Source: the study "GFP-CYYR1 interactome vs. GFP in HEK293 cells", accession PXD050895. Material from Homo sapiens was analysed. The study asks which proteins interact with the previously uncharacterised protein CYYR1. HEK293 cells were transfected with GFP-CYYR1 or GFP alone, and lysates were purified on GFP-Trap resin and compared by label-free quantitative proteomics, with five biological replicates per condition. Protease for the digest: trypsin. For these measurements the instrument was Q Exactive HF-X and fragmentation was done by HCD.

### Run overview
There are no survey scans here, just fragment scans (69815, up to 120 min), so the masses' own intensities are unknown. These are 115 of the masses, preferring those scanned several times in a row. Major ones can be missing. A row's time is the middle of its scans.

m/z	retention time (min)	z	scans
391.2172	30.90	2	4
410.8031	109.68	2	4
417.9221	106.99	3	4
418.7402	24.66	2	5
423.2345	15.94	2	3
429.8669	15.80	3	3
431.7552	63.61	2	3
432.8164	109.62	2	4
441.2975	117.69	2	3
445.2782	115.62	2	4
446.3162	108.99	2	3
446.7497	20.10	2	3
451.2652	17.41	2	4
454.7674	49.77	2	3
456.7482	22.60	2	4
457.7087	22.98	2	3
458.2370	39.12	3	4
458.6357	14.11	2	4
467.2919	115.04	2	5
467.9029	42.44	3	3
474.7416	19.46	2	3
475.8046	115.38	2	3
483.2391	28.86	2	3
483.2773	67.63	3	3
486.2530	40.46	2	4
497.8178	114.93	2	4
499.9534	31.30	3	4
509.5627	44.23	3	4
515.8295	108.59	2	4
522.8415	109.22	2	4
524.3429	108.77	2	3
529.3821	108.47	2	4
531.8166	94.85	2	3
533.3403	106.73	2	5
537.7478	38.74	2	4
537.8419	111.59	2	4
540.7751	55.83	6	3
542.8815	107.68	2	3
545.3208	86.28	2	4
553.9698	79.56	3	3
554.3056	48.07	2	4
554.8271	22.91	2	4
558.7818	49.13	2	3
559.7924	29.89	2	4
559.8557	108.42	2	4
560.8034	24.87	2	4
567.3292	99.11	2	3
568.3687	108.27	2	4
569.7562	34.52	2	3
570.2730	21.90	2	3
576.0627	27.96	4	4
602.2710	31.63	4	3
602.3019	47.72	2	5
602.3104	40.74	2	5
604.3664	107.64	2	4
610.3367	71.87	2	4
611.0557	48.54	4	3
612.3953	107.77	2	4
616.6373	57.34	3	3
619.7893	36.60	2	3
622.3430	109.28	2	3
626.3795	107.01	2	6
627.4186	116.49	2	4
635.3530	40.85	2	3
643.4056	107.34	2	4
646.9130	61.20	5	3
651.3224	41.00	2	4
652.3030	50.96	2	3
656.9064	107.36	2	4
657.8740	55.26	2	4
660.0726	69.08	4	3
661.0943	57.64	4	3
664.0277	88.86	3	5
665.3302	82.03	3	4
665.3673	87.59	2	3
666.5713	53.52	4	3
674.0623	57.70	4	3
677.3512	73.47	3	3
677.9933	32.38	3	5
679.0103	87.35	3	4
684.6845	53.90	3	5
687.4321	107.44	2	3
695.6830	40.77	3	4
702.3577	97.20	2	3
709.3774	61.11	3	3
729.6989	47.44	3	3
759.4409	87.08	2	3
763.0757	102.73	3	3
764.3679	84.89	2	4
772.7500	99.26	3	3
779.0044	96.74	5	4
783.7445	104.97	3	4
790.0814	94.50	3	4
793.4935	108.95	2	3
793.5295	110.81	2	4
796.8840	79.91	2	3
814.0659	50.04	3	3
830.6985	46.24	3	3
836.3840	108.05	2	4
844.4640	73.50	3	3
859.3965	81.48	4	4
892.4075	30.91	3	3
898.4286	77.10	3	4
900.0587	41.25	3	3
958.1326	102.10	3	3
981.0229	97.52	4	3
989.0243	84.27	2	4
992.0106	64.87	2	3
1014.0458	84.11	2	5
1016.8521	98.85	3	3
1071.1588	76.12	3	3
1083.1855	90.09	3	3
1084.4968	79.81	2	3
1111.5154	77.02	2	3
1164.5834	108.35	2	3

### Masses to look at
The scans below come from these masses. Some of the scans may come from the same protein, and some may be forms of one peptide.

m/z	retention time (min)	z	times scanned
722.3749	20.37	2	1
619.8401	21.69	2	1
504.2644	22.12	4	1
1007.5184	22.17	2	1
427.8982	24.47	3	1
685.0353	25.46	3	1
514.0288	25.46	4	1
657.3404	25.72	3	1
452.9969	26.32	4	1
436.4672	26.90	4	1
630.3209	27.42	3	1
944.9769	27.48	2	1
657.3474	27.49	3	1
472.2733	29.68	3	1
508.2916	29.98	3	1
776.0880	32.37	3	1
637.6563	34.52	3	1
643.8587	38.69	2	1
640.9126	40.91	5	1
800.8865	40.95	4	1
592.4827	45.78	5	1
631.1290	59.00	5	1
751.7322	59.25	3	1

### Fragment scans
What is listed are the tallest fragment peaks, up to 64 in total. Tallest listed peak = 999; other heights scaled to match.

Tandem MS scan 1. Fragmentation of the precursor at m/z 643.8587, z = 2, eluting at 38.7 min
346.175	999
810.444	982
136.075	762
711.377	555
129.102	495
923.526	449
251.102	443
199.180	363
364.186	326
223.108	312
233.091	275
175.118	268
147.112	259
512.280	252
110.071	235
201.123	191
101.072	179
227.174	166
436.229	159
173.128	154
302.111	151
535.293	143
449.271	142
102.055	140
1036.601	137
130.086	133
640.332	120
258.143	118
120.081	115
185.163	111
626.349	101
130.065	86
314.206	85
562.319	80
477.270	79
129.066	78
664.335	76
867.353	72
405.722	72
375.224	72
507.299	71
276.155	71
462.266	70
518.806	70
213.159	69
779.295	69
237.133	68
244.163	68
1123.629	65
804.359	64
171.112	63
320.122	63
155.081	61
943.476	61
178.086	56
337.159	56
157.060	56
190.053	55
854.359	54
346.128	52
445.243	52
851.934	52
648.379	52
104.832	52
Leading candidate: YSLIVAQHVEK, probability 99%
Identified fragments:
b3-18	346.175
y7	810.444
imm Y	136.075
y6	711.377
y1-18	129.102
y8	923.526
b2	251.102
internal LI-28	199.180
b3	364.186
a2	223.108
b2-18	233.091
y1	147.112
y4	512.280
imm H	110.071
internal SL	201.123
imm Q	101.072
internal LI	227.174
internal VAQH	436.229
internal SL-28	173.128
a4	449.271
imm E	102.055
y9	1036.601
y1-17	130.086
y5	640.332
y2-18	258.143
internal IV-28	185.163
internal SLI	314.206
y10^2+	562.319
b4	477.270
y7^2+	405.722
y3	375.224
y2	276.155
y8^2+	462.266
y9^2+	518.806
internal IV	213.159
internal HV	237.133
y10	1123.629
internal VA	171.112
internal AQH	337.159

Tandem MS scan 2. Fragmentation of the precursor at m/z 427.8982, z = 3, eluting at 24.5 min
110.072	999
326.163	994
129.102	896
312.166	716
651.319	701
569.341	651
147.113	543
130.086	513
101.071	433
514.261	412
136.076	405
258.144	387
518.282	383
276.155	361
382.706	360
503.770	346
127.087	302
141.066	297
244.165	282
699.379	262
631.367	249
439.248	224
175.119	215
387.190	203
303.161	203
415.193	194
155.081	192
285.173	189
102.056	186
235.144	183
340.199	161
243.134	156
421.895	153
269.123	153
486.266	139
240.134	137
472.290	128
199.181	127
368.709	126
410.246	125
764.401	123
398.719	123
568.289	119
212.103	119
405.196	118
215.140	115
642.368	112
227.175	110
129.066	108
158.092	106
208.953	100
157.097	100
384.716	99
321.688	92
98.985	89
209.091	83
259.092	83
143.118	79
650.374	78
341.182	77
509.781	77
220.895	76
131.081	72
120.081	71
Leading candidate: EREVHILEEK, probability 99%
Identified fragments:
imm H	110.072
b5^2+	326.163
y1-18	129.102
b5	651.319
y1	147.113
y1-17	130.086
b4	514.261
y2-18	258.144
y4	518.282
y2	276.155
b6^2+	382.706
b8^2+	503.770
y5	631.367
b7^2+	439.248
y3-18	387.190
b3	415.193
a1	102.056
internal LE	243.134
prec-18^3+	421.895
b2-17	269.123
a4	486.266
internal IL-28	199.181
b6	764.401
b9^2+	568.289
y3	405.196
internal LE-28	215.140
internal IL	227.175
y6^2+	384.716
internal EE	259.092

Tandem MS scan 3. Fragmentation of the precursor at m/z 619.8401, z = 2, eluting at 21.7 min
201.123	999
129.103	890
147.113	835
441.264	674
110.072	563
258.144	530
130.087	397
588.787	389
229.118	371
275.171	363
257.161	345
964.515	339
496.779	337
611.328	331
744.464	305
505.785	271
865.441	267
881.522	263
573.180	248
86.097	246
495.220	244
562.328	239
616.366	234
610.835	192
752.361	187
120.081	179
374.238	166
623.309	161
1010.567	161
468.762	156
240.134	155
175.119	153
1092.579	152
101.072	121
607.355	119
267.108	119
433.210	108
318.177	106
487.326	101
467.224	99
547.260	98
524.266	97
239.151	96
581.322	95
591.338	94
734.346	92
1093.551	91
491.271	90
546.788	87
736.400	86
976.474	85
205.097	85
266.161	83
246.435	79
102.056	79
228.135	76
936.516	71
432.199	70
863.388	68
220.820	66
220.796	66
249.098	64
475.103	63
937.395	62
Leading candidate: DIEHKELVQK, probability 99%
Identified fragments:
a2	201.123
y1-18	129.103
y1	147.113
y7^2+	441.264
imm H	110.072
y2-17	258.144
y1-17	130.087
b2	229.118
y2	275.171
y2-18	257.161
b8	964.515
y8-18^2+	496.779
prec-17^2+	611.328
y6	744.464
y8^2+	505.785
b7	865.441
y7	881.522
imm L/I	86.097
b4	495.220
y9^2+	562.328
y5	616.366
prec-18^2+	610.835
b6	752.361
y3	374.238
b5	623.309
y8	1010.567
b9	1092.579
imm Q	101.072
internal EH	267.108
y4	487.326
a4	467.224
b6-18	734.346
b9^2+	546.788
internal HK	266.161
imm E	102.056
internal VQ	228.135
a8	936.516
internal EH-18	249.098

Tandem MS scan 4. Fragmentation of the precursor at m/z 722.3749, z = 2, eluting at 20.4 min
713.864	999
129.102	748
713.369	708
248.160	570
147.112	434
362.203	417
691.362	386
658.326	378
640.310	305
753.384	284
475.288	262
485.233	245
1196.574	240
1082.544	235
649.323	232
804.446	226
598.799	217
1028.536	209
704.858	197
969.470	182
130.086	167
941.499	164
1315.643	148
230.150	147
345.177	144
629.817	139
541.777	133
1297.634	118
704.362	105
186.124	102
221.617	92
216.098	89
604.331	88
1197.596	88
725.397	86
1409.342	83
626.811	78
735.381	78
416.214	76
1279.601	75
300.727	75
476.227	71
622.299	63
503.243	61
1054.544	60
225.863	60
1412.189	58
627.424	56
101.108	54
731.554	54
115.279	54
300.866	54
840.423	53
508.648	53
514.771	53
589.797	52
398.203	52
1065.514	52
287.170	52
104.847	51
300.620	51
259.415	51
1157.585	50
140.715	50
Leading candidate: KGTESHLSELNTK, probability 99%
Identified fragments:
prec-17^2+	713.864
y1-18	129.102
prec-18^2+	713.369
y2	248.160
y1	147.112
y3	362.203
y6	691.362
y12^2+	658.326
b6	640.310
b7	753.384
y4	475.288
b9^2+	485.233
b11	1196.574
b10	1082.544
b12^2+	649.323
y7	804.446
b11^2+	598.799
y9	1028.536
b9	969.470
y1-17	130.086
y8	941.499
y12	1315.643
y2-18	230.150
y3-17	345.177
y11^2+	629.817
b10^2+	541.777
b12	1297.634
b2	186.124
internal NT	216.098
y5	604.331
a7	725.397
b7-18	735.381
b4	416.214
b9-18^2+	476.227
b6-18	622.299
b5	503.243
a1	101.108
b8	840.423
y9^2+	514.771
b11-18^2+	589.797
b4-18	398.203
b10-17	1065.514
b3	287.170
y10	1157.585

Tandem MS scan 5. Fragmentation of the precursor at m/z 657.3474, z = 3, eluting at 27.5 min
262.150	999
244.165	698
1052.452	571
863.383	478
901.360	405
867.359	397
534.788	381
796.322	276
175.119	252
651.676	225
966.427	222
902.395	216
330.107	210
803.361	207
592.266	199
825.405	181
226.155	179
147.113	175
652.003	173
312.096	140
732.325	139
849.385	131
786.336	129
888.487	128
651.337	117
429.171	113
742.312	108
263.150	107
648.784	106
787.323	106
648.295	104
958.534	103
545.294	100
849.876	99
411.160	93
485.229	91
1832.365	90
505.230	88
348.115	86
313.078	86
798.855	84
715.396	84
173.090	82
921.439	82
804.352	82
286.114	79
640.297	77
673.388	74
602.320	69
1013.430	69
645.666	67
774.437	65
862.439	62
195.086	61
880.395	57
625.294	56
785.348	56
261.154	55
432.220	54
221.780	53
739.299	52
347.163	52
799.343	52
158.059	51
Against scan 4, the neutral mass is about 526.29 Da heavier. Recurring here: that scan's b6 and b9^2+. Moved by the same mass: that scan's y1 to 673.388 (y5 here), y2 to 774.437 (y6 here), y3 to 888.487 (y7 here).
Leading candidate: KGTESHLSELNTKLQER, probability 90%
Identified fragments:
y1	175.119
prec-17^3+	651.676
b15-17^2+	825.405
y7	888.487
prec-18^3+	651.337
y4	545.294
b9^2+	485.229
b6	640.297
y5	673.388
y6	774.437
y3	432.220

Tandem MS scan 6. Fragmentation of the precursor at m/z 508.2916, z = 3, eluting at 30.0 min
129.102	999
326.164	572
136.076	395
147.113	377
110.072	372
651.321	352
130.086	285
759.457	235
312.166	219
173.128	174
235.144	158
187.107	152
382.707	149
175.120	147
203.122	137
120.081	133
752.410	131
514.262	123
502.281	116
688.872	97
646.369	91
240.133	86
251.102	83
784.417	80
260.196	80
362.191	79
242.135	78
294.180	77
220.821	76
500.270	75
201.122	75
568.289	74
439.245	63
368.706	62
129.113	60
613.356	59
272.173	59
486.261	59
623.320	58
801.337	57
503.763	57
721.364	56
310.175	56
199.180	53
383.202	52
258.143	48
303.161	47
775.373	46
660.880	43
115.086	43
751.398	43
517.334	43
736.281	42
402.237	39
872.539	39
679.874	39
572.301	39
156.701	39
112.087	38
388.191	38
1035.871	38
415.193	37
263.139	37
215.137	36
Compared with scan 2, the neutral mass is about 241.18 Da heavier. Shared peaks include scan 2's b4, b5, b5^2+, b6^2+, b7^2+, b8^2+, b9^2+ and y1. Moved by the same mass: that scan's y2 to 517.334 (y4 here), y3 to 646.369 (y5 here), y4 to 759.457 (y6 here), y5 to 872.539 (y7 here).
Leading candidate: EREVHILEEKLK, probability 95%
Identified fragments:
y1-18	129.102
b5^2+	326.164
y1	147.113
imm H	110.072
b5	651.321
y1-17	130.086
y6	759.457
b6^2+	382.707
b4	514.262
prec-18^3+	502.281
b11^2+	688.872
y5	646.369
internal EK-18	240.133
y2	260.196
internal LEEK	500.270
b9^2+	568.289
b7^2+	439.245
imm R	129.113
a5	623.320
b8^2+	503.763
internal EK	258.143
y4	517.334
y7	872.539
b11-18^2+	679.874
imm R-17	112.087
b3	415.193

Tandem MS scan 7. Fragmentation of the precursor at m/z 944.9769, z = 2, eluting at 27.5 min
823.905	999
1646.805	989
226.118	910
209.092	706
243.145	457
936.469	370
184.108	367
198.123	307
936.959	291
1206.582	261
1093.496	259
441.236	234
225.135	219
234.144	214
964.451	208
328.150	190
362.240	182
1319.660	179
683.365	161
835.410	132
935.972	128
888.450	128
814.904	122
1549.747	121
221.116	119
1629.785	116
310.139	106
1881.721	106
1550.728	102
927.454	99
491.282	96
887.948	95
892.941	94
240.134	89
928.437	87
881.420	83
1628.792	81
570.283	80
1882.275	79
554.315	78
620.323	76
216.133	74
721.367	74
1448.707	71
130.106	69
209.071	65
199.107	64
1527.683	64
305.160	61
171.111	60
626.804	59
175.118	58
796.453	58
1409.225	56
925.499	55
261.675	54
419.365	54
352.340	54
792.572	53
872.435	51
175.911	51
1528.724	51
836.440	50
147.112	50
Leading candidate: NKPTELLEENTEEKSK, probability 99%
Identified fragments:
y14^2+	823.905
y14	1646.805
b2-17	226.118
b2	243.145
prec-17^2+	936.469
y10	1206.582
y9	1093.496
internal PTEL	441.236
b2-18	225.135
y2	234.144
y8	964.451
internal PTE	328.150
y3	362.240
y11	1319.660
b6	683.365
y7	835.410
prec-18^2+	935.972
y15^2+ isotope	888.450
y14-18^2+	814.904
y13	1549.747
y14-17	1629.785
internal PTE-18	310.139
y4	491.282
y15^2+	887.948
y14-18	1628.792
b5	570.283
internal PTELL	554.315
y5	620.323
y2-18	216.133
y6	721.367
y12	1448.707
internal PT	199.107
internal PT-28	171.111
b11-17^2+	626.804
b7	796.453
b8	925.499
y1	147.112

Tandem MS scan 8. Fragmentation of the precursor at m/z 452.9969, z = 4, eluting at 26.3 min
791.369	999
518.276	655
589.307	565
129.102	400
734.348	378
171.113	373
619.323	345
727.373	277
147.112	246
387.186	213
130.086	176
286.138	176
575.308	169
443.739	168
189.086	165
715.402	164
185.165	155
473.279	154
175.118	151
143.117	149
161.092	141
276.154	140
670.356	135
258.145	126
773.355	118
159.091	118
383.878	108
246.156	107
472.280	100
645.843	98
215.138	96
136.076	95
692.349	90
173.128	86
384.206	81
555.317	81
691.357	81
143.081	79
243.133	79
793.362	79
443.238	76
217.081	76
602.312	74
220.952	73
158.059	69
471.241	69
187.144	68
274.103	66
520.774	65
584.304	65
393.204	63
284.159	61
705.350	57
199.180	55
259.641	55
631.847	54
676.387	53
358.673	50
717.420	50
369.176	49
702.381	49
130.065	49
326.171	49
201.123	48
Leading candidate: LQEREREVHILEEK at M+1, probability 99%
Identified fragments:
y4	518.276
b9^2+	589.307
y1-18	129.102
y1	147.112
y3-18	387.186
y1-17	130.086
y2	276.154
y2-18	258.145
b10^2+	645.843
b7^2+	471.241
b8^2+	520.774
b9^3+	393.204
y4^2+	259.641
b11^2+	702.381
y2-17^2+	130.065

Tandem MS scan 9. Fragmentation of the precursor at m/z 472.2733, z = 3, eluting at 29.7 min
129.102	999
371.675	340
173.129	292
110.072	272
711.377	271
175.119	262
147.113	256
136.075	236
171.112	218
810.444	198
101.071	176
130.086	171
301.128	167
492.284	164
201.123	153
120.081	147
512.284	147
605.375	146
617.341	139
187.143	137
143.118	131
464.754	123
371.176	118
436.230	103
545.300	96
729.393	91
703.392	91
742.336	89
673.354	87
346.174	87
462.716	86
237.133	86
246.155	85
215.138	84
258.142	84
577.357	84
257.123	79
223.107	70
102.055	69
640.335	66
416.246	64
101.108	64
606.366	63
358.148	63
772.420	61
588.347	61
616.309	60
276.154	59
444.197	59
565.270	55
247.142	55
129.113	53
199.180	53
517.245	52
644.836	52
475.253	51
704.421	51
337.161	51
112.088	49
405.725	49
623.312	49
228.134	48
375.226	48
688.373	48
Against scan 1, the neutral mass is about 128.10 Da heavier. Shared peaks include that scan's y1, y2, y3, y4, y5, y6, y7 and y7^2+. Shifted by that mass: that scan's b3 to 492.284 (b4 here), b4 to 605.375 (b5 here).
Leading candidate: KYSLIVAQHVEK, probability 99%
Identified fragments:
y1-18	129.102
imm H	110.072
y6	711.377
y1	147.113
imm Y	136.075
y7	810.444
imm Q	101.071
y1-17	130.086
b4	492.284
y4	512.284
b5	605.375
internal VAQH	436.230
y2-18	258.142
imm E	102.055
y5	640.335
a1	101.108
b5-17	588.347
y2	276.154
b4-17	475.253
b6	704.421
internal AQH	337.161
y7^2+	405.725
y5-17	623.312
y3	375.226

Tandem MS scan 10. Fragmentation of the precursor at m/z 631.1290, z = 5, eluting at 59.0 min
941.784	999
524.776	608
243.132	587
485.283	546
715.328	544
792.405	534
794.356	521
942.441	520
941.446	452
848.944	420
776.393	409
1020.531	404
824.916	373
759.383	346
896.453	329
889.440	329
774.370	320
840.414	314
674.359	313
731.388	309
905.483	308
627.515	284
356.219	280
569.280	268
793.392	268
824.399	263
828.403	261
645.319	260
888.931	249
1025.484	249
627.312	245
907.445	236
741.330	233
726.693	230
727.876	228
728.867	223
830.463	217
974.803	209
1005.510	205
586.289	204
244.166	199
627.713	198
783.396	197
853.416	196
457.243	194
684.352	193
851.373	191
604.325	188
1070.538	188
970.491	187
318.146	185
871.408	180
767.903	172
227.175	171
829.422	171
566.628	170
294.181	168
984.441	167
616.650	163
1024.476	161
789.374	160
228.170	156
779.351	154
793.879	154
Leading candidate: ETINKAQEVEAELLESHQEETNQLLKK, probability 60%
Identified fragments:
y13^2+	792.405
y14^2+	848.944
b14-17^2+	776.393
b8-18	896.453
b15-18^2+	840.414
y15^2+	905.483
prec-18^5+	627.515
b5-17	569.280
b18^2+	1025.484
y12^2+	727.876
y17^2+	1005.510
prec-17^5+	627.713
y13-18^2+	783.396
y11^2+	684.352

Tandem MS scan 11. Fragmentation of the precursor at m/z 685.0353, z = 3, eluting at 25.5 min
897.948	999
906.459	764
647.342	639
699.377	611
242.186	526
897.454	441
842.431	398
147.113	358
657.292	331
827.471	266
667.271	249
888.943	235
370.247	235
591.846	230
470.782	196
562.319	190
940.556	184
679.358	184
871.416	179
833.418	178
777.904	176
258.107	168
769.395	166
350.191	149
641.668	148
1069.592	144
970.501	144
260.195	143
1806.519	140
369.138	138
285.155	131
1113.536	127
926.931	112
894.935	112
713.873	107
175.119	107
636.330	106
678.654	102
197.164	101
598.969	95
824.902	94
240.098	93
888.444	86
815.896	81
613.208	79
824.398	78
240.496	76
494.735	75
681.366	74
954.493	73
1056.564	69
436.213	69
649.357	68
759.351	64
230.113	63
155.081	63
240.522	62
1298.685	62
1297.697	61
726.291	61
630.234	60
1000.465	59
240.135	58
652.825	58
Leading candidate: IKQEQEDLELKHNSTLK, probability 99%
Identified fragments:
y15-17^2+	897.948
y15^2+	906.459
y16^3+	647.342
y6	699.377
b2	242.186
b15^2+	897.454
y14^2+	842.431
y1	147.113
y7	827.471
b15-17^2+	888.943
b3	370.247
y10^2+	591.846
y8^2+	470.782
y5	562.319
y8	940.556
prec-17^3+	679.358
b7	871.416
y14-18^2+	833.418
y13^2+	777.904
internal QE	258.107
y13-17^2+	769.395
y6^2+	350.191
y9	1069.592
y16^2+	970.501
y2	260.195
b9	1113.536
y12^2+	713.873
internal QE-18	240.098
b15-18^2+	888.444
y6-18	681.366
b7^2+	436.213
y11^2+	649.357
internal QE-28	230.113
y11	1297.697

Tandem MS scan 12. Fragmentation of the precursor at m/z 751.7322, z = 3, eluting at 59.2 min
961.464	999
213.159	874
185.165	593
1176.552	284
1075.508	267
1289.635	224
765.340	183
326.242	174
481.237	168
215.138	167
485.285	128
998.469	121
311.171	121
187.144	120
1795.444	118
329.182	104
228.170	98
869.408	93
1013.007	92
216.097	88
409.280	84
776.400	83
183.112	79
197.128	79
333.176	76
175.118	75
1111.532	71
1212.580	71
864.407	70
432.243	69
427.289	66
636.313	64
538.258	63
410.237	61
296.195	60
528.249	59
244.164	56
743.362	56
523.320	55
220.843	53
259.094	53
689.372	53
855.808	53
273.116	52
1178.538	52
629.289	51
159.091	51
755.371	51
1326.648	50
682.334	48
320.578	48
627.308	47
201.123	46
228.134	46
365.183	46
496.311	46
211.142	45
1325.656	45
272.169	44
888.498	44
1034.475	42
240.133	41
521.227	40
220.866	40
Leading candidate: VKEAEEKILTLENQVYSMK at M+1, probability 90%
Identified fragments:
y8	998.469
b2	228.170
y7	869.408
y17^2+	1013.007
y9	1111.532
y10	1212.580
b4-18	410.237
y4	528.249
y6	755.371
y5	627.308
y3	365.183
b2-17	211.142
y11	1325.656

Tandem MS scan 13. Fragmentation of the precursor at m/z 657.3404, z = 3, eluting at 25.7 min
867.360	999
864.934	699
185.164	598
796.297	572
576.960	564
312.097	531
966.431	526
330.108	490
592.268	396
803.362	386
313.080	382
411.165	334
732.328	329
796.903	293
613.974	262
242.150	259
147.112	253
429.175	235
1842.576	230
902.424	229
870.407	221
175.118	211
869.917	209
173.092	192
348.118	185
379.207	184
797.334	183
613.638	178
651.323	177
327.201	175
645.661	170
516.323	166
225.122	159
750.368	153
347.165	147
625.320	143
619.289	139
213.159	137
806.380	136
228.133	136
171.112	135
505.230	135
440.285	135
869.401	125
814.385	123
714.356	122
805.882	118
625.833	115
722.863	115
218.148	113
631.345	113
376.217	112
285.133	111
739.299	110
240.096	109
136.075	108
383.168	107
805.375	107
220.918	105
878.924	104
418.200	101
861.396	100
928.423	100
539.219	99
Leading candidate: LQHFQELGEEKDNRVK, probability 90%
Identified fragments:
y14^2+	864.934
y14^3+	576.960
b2	242.150
y1	147.112
b3	379.207
y4	516.323
b2-17	225.122
y12-17^2+	714.356
y12^2+	722.863
y5	631.345

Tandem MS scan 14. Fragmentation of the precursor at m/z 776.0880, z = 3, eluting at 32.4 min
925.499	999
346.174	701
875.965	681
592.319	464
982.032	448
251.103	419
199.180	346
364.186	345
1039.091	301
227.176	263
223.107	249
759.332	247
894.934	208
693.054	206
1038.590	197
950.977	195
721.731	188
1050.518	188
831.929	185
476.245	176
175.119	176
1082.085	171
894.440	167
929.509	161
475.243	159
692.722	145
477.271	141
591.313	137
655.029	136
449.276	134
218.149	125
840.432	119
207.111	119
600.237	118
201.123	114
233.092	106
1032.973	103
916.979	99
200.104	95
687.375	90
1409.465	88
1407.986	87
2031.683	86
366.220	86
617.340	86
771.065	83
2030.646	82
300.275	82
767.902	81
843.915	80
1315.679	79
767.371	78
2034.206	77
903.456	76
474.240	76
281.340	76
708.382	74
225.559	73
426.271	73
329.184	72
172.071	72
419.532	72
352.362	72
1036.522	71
Relative to scan 1, this peptide measures about 1039.54 Da heavier. Recurring here: that scan's b2, b3 and b4. Shifted by that mass, divided by the ion's charge: that scan's y2 to 1315.679 (y12 here), y7^2+ to 925.499 (y17^2+ here), y8^2+ to 982.032 (y18^2+ here), y9^2+ to 1038.590 (y19^2+ here), y10^2+ to 1082.085 (y20^2+ here).
Leading candidate: YSLIVAQHVEKEGGKNNIQAK, probability 99%
Identified fragments:
y17^2+	925.499
b3-18	346.174
y16^2+	875.965
y18^2+	982.032
b2	251.103
internal LI-28	199.180
b3	364.186
y19^2+ isotope	1039.091
internal LI	227.176
a2	223.107
y19^3+ isotope	693.054
y19^2+	1038.590
y20^3+	721.731
y15-17^2+	831.929
y20^2+	1082.085
y9	929.509
y19^3+	692.722
b4	477.271
y18^3+	655.029
a4	449.276
y2	218.149
y15^2+	840.432
y2-17	201.123
b2-18	233.092
y17-17^2+	916.979
internal AQ	200.104
y6	687.375
y14-17^2+	767.902
y12	1315.679
y3-17	329.184

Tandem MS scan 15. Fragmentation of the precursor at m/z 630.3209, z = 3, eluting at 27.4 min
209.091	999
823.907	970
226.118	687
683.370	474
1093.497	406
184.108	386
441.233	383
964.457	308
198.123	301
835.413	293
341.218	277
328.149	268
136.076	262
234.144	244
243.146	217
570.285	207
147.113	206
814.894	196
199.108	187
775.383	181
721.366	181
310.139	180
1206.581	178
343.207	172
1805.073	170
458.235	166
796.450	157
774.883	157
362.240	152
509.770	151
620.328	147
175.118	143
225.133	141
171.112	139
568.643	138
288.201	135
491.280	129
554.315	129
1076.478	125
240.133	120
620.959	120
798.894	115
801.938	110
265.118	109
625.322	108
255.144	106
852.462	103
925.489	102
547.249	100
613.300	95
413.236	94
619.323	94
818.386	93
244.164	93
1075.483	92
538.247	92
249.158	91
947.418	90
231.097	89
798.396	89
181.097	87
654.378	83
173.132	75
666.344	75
The same neutral mass as scan 7, at another charge and at about the same time. The peaks in common include that scan's y4, y5, y6, y7, y8, y9, y10 and y14^2+.
Leading candidate: NKPTELLEENTEEKSK, probability 99%
Identified fragments:
y14^2+	823.907
b2-17	226.118
b6	683.370
y9	1093.497
internal PTEL	441.233
y8	964.457
y7	835.413
internal PTE	328.149
y2	234.144
b2	243.146
b5	570.285
y1	147.113
y14-18^2+	814.894
internal PT	199.108
y13^2+	775.383
y6	721.366
internal PTE-18	310.139
y10	1206.581
b7	796.450
y3	362.240
y5	620.328
b2-18	225.133
internal PT-28	171.112
y4	491.280
internal PTELL	554.315
y9-17	1076.478
b8	925.489
y9^2+	547.249
y7-17	818.386
y9-18	1075.483
y9-18^2+	538.247
y8-17	947.418
internal TE	231.097
internal PT-18	181.097
b6-17	666.344

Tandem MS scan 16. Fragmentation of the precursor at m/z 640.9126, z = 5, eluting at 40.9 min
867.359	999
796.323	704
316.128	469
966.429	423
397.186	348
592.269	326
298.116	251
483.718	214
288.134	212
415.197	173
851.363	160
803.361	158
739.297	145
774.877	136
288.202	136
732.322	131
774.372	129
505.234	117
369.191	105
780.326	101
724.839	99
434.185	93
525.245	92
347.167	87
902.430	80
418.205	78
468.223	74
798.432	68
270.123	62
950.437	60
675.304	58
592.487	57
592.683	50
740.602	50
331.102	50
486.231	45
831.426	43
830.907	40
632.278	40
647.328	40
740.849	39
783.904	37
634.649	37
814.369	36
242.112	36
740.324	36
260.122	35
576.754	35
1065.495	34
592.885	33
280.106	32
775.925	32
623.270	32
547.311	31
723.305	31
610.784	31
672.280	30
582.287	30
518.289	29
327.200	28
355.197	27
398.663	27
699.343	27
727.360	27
Leading candidate: LEHAEAKQHEDQSMIGHLQEELEEKNK, probability 60%
Identified fragments:
y5	647.328
y13^2+	783.904
b21^3+	814.369
y4	518.289
y12^2+	727.360

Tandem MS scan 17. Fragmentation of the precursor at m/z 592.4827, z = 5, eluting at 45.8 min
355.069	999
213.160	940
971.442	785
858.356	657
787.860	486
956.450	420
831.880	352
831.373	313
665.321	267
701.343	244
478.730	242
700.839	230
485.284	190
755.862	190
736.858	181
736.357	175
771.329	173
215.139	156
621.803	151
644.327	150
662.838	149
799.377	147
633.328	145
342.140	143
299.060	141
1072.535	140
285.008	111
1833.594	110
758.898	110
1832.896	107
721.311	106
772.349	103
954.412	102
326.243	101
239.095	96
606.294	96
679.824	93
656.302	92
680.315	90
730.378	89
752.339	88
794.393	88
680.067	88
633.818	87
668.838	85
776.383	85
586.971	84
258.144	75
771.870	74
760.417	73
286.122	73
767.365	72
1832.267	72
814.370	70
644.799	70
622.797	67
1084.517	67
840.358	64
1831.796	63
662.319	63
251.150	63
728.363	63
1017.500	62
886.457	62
Leading candidate: LEHAEAKQHEDQSMIGHLQEELEEK, probability 90%
Identified fragments:
b17^2+	971.442
a2	215.139
y11^2+	662.838
y10^2+	606.294
b13^2+	752.339
y2-18	258.144
y13^2+	771.870
b21^3+	814.370
b11^2+	644.799
y12^2+	728.363
y8	1017.500
Looks chimeric with: VLLSDSNLHDA, 2+, precursor 592.30. Ions: b2 213.160, b3 326.243, y3 342.140, y8 858.356, y10 1084.517

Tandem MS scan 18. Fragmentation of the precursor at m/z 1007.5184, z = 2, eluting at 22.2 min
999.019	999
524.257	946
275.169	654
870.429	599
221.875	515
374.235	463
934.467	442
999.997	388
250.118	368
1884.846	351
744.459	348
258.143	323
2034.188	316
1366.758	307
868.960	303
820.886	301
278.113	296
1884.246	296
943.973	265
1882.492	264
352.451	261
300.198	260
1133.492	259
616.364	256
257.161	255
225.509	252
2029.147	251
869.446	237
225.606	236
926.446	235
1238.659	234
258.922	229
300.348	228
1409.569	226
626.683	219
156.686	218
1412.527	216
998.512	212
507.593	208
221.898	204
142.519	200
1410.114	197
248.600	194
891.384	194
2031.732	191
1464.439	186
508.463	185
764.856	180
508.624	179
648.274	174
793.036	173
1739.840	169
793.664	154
Against scan 3, this peptide measures about 775.36 Da heavier. The peaks in common include that scan's y2, y3, y5 and y6. Shifted by that mass, divided by the ion's charge: that scan's b8 to 1739.840 (b14 here), b9^2+ to 934.467 (b15^2+ here).
Leading candidate: NYNQQKDIEHKELVQK, probability 99%
Identified fragments:
prec-17^2+	999.019
y2	275.169
b14^2+	870.429
y3	374.235
b15^2+	934.467
a2	250.118
y6	744.459
y2-17	258.143
y11	1366.758
y14^2+	868.960
b13^2+	820.886
b2	278.113
b9	1133.492
y5	616.364
y2-18	257.161
y10	1238.659
prec-18^2+	998.512
b7	891.384
b5	648.274
b14	1739.840

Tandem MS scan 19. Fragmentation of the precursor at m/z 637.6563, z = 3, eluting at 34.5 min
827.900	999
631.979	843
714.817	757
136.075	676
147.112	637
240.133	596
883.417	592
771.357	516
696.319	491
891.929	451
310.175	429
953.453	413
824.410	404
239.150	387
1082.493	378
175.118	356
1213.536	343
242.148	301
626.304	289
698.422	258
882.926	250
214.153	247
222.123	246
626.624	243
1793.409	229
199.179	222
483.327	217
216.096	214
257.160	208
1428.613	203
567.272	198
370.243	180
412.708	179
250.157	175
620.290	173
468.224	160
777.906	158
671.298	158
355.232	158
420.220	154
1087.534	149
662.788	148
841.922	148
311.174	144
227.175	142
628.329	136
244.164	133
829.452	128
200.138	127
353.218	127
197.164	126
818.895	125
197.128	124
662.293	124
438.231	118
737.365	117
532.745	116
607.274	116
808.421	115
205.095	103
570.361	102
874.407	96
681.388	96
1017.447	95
Leading candidate: KQLLSQMEEKEEQYK, probability 99%
Identified fragments:
y13^2+	827.900
prec-17^3+	631.979
y11^2+	714.817
imm Y	136.075
y1	147.112
b2-17	240.133
y14-17^2+	883.417
y12^2+	771.357
y5	696.319
y14^2+	891.929
y2	310.175
y7	953.453
y6	824.410
b2-18	239.150
y8	1082.493
y9	1213.536
internal QL	242.148
b6	698.422
b14^2+	882.926
internal QL-28	214.153
internal LL-28	199.179
b4	483.327
internal SQ	216.096
b2	257.160
y11	1428.613
y4	567.272
b3	370.243
y6^2+	412.708
y7-18^2+	468.224
y10^2+	671.298
internal QLL	355.232
y3-18	420.220
b9	1087.534
y10-17^2+	662.788
internal LL	227.175
b7	829.452
b3-17	353.218
y13-18^2+	818.895
y10-18^2+	662.293
y3	438.231
b12^2+	737.365
y8-18^2+	532.745
y9^2+	607.274
b5	570.361
b14-17^2+	874.407
b6-17	681.388

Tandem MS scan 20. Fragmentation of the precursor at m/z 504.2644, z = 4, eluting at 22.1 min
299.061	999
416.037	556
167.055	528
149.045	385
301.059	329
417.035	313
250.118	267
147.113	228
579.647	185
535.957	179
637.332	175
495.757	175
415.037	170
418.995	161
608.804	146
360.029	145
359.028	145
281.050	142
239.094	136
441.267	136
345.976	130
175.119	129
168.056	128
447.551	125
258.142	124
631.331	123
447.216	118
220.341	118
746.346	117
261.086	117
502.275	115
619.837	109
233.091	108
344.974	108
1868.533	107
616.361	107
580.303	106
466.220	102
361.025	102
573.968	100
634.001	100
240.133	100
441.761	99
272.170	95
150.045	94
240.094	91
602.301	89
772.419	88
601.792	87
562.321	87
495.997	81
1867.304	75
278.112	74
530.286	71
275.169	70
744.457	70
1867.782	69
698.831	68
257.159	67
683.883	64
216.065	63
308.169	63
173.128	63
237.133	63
Same neutral mass as scan 18, at another charge and at about the same time. Recurring here: scan 18's b2, y2, y5 and y6.
Leading candidate: NYNQQKDIEHKELVQK, probability 99%
Identified fragments:
a2	250.118
y1	147.113
y14^3+	579.647
y7^2+	441.267
y2-17	258.142
b2-17	261.086
y10^2+	619.837
y5	616.361
y15^3+	634.001
y9^2+	562.321
b2	278.112
y2	275.169
y6	744.457
y2-18	257.159
y11^2+	683.883

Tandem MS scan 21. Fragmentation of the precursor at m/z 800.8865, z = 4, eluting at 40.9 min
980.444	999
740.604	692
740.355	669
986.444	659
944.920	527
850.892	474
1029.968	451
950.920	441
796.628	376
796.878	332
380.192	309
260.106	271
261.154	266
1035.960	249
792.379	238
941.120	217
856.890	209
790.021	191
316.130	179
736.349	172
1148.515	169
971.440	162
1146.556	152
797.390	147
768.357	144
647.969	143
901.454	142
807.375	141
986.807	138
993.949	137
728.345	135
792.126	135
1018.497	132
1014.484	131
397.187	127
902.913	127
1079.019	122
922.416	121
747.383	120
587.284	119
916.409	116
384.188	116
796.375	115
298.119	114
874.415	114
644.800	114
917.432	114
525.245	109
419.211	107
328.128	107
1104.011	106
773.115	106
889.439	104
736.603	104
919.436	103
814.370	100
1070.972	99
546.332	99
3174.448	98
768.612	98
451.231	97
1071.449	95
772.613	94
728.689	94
Compared with scan 17, this peptide measures about 242.14 Da heavier. Recurring here: scan 17's b11^2+, b17^2+ and b21^3+.
Leading candidate: LEHAEAKQHEDQSMIGHLQEELEEKNK, probability 99%
Identified fragments:
y25^4+ isotope	740.604
y25^4+	740.355
prec-17^4+	796.628
prec-17^4+ isotope	796.878
b3	380.192
y2	261.154
y24^3+	941.120
b17^2+	971.440
y9	1146.556
b17^3+	647.969
y25^3+	986.807
b19^3+	728.345
y8	1018.497
y17^2+	1014.484
b16^2+	902.913
y18^2+	1079.019
b10^2+	587.284
prec-18^4+	796.375
b15^2+	874.415
b11^2+	644.800
y23^3+	917.432
b8-18	889.439
b21^3+	814.370
b4	451.231
y26^4+	772.613

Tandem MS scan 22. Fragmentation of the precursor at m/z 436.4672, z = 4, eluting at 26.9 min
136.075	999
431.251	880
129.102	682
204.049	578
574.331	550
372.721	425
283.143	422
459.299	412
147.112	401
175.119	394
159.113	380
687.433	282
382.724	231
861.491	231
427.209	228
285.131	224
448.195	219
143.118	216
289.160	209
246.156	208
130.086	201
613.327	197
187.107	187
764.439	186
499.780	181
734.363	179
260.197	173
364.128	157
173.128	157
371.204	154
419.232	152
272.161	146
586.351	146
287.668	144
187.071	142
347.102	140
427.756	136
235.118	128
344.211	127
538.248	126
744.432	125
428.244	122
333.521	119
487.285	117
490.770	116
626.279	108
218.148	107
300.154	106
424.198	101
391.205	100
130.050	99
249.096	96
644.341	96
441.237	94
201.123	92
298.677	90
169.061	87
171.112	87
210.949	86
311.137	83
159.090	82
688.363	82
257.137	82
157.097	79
Leading candidate: LQHFQELGEEKDNR, probability 60%
Identified fragments:
y1	175.119
y2	289.160
y7^2+	424.198

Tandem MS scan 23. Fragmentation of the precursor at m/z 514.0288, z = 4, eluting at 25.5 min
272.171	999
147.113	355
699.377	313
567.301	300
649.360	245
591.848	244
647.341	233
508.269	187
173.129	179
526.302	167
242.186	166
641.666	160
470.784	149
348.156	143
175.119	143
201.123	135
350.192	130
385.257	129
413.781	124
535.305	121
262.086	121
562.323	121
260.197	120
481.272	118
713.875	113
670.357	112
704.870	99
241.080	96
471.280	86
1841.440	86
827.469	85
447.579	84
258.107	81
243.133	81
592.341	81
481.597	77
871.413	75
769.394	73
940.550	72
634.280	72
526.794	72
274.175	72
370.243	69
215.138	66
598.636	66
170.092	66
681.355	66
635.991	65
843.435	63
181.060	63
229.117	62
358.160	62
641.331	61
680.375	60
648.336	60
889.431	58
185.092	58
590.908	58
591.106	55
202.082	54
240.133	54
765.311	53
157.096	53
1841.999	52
Same neutral mass as scan 11, at another charge and at about the same time. The peaks in common include that scan's y6^2+, y7, y8, y8^2+, y10^2+, y11^2+, y12^2+ and y16^3+.
Leading candidate: IKQEQEDLELKHNSTLK, probability 99%
Identified fragments:
y1	147.113
y6	699.377
y11^2+	649.360
y10^2+	591.848
y16^3+	647.341
y9-18^2+	526.302
b2	242.186
y8^2+	470.784
internal DL-28	201.123
y6^2+	350.192
y9^2+	535.305
y5	562.323
y2	260.197
b4-18	481.272
y12^2+	713.875
y12-18^2+	704.870
y7	827.469
internal QE	258.107
internal LE	243.133
b7	871.413
y13-17^2+	769.394
y8	940.550
y9-17^2+	526.794
b3	370.243
internal TL	215.138
b15^3+	598.636
y6-18	681.355
internal DL	229.117
internal EDL	358.160
internal NS	202.082

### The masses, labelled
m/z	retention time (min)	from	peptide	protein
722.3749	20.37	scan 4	KGTESHLSELNTK	GOLGA4
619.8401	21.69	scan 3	DIEHKELVQK	GOLGA4
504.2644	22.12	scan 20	NYNQQKDIEHKELVQK	GOLGA4
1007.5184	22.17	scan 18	NYNQQKDIEHKELVQK	GOLGA4
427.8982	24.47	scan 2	EREVHILEEK	GOLGA4
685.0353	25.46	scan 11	IKQEQEDLELKHNSTLK	GOLGA4
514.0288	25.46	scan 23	IKQEQEDLELKHNSTLK	GOLGA4
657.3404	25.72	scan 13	LQHFQELGEEKDNRVK	GOLGA4
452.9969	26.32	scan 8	LQEREREVHILEEK at M+1	GOLGA4
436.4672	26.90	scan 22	LQHFQELGEEKDNR (uncertain)	GOLGA4, if the peptide is right
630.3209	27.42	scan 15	NKPTELLEENTEEKSK	GOLGA4
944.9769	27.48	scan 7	NKPTELLEENTEEKSK	GOLGA4
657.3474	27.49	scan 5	KGTESHLSELNTKLQER	GOLGA4
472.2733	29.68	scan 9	KYSLIVAQHVEK	GOLGA4
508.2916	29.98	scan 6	EREVHILEEKLK	GOLGA4
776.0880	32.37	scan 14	YSLIVAQHVEKEGGKNNIQAK	GOLGA4
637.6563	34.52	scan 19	KQLLSQMEEKEEQYK	GOLGA4
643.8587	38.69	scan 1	YSLIVAQHVEK	GOLGA4
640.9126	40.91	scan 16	LEHAEAKQHEDQSMIGHLQEELEEKNK (uncertain)	GOLGA4, if the peptide is right
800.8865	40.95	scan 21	LEHAEAKQHEDQSMIGHLQEELEEKNK	GOLGA4
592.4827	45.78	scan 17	LEHAEAKQHEDQSMIGHLQEELEEK	GOLGA4
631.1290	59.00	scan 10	ETINKAQEVEAELLESHQEETNQLLKK (uncertain)	GOLGA4, if the peptide is right
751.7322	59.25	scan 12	VKEAEEKILTLENQVYSMK at M+1	GOLGA4

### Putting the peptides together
- Scans 1, 2, 3, 4, 5, 6, 7, 8, 9, 11, 12, 13, 14, 15, 17, 18, 19, 20, 21 and 23: 17 peptides of Golgin subfamily A member 4 (GOLGA4, Q13439). These scans cover residues 1550-1598, 1653-1696, 1780-1828, 1894-1909 and 1979-1995 of its 2230 residues. Scans 10, 16 and 22 may belong here too.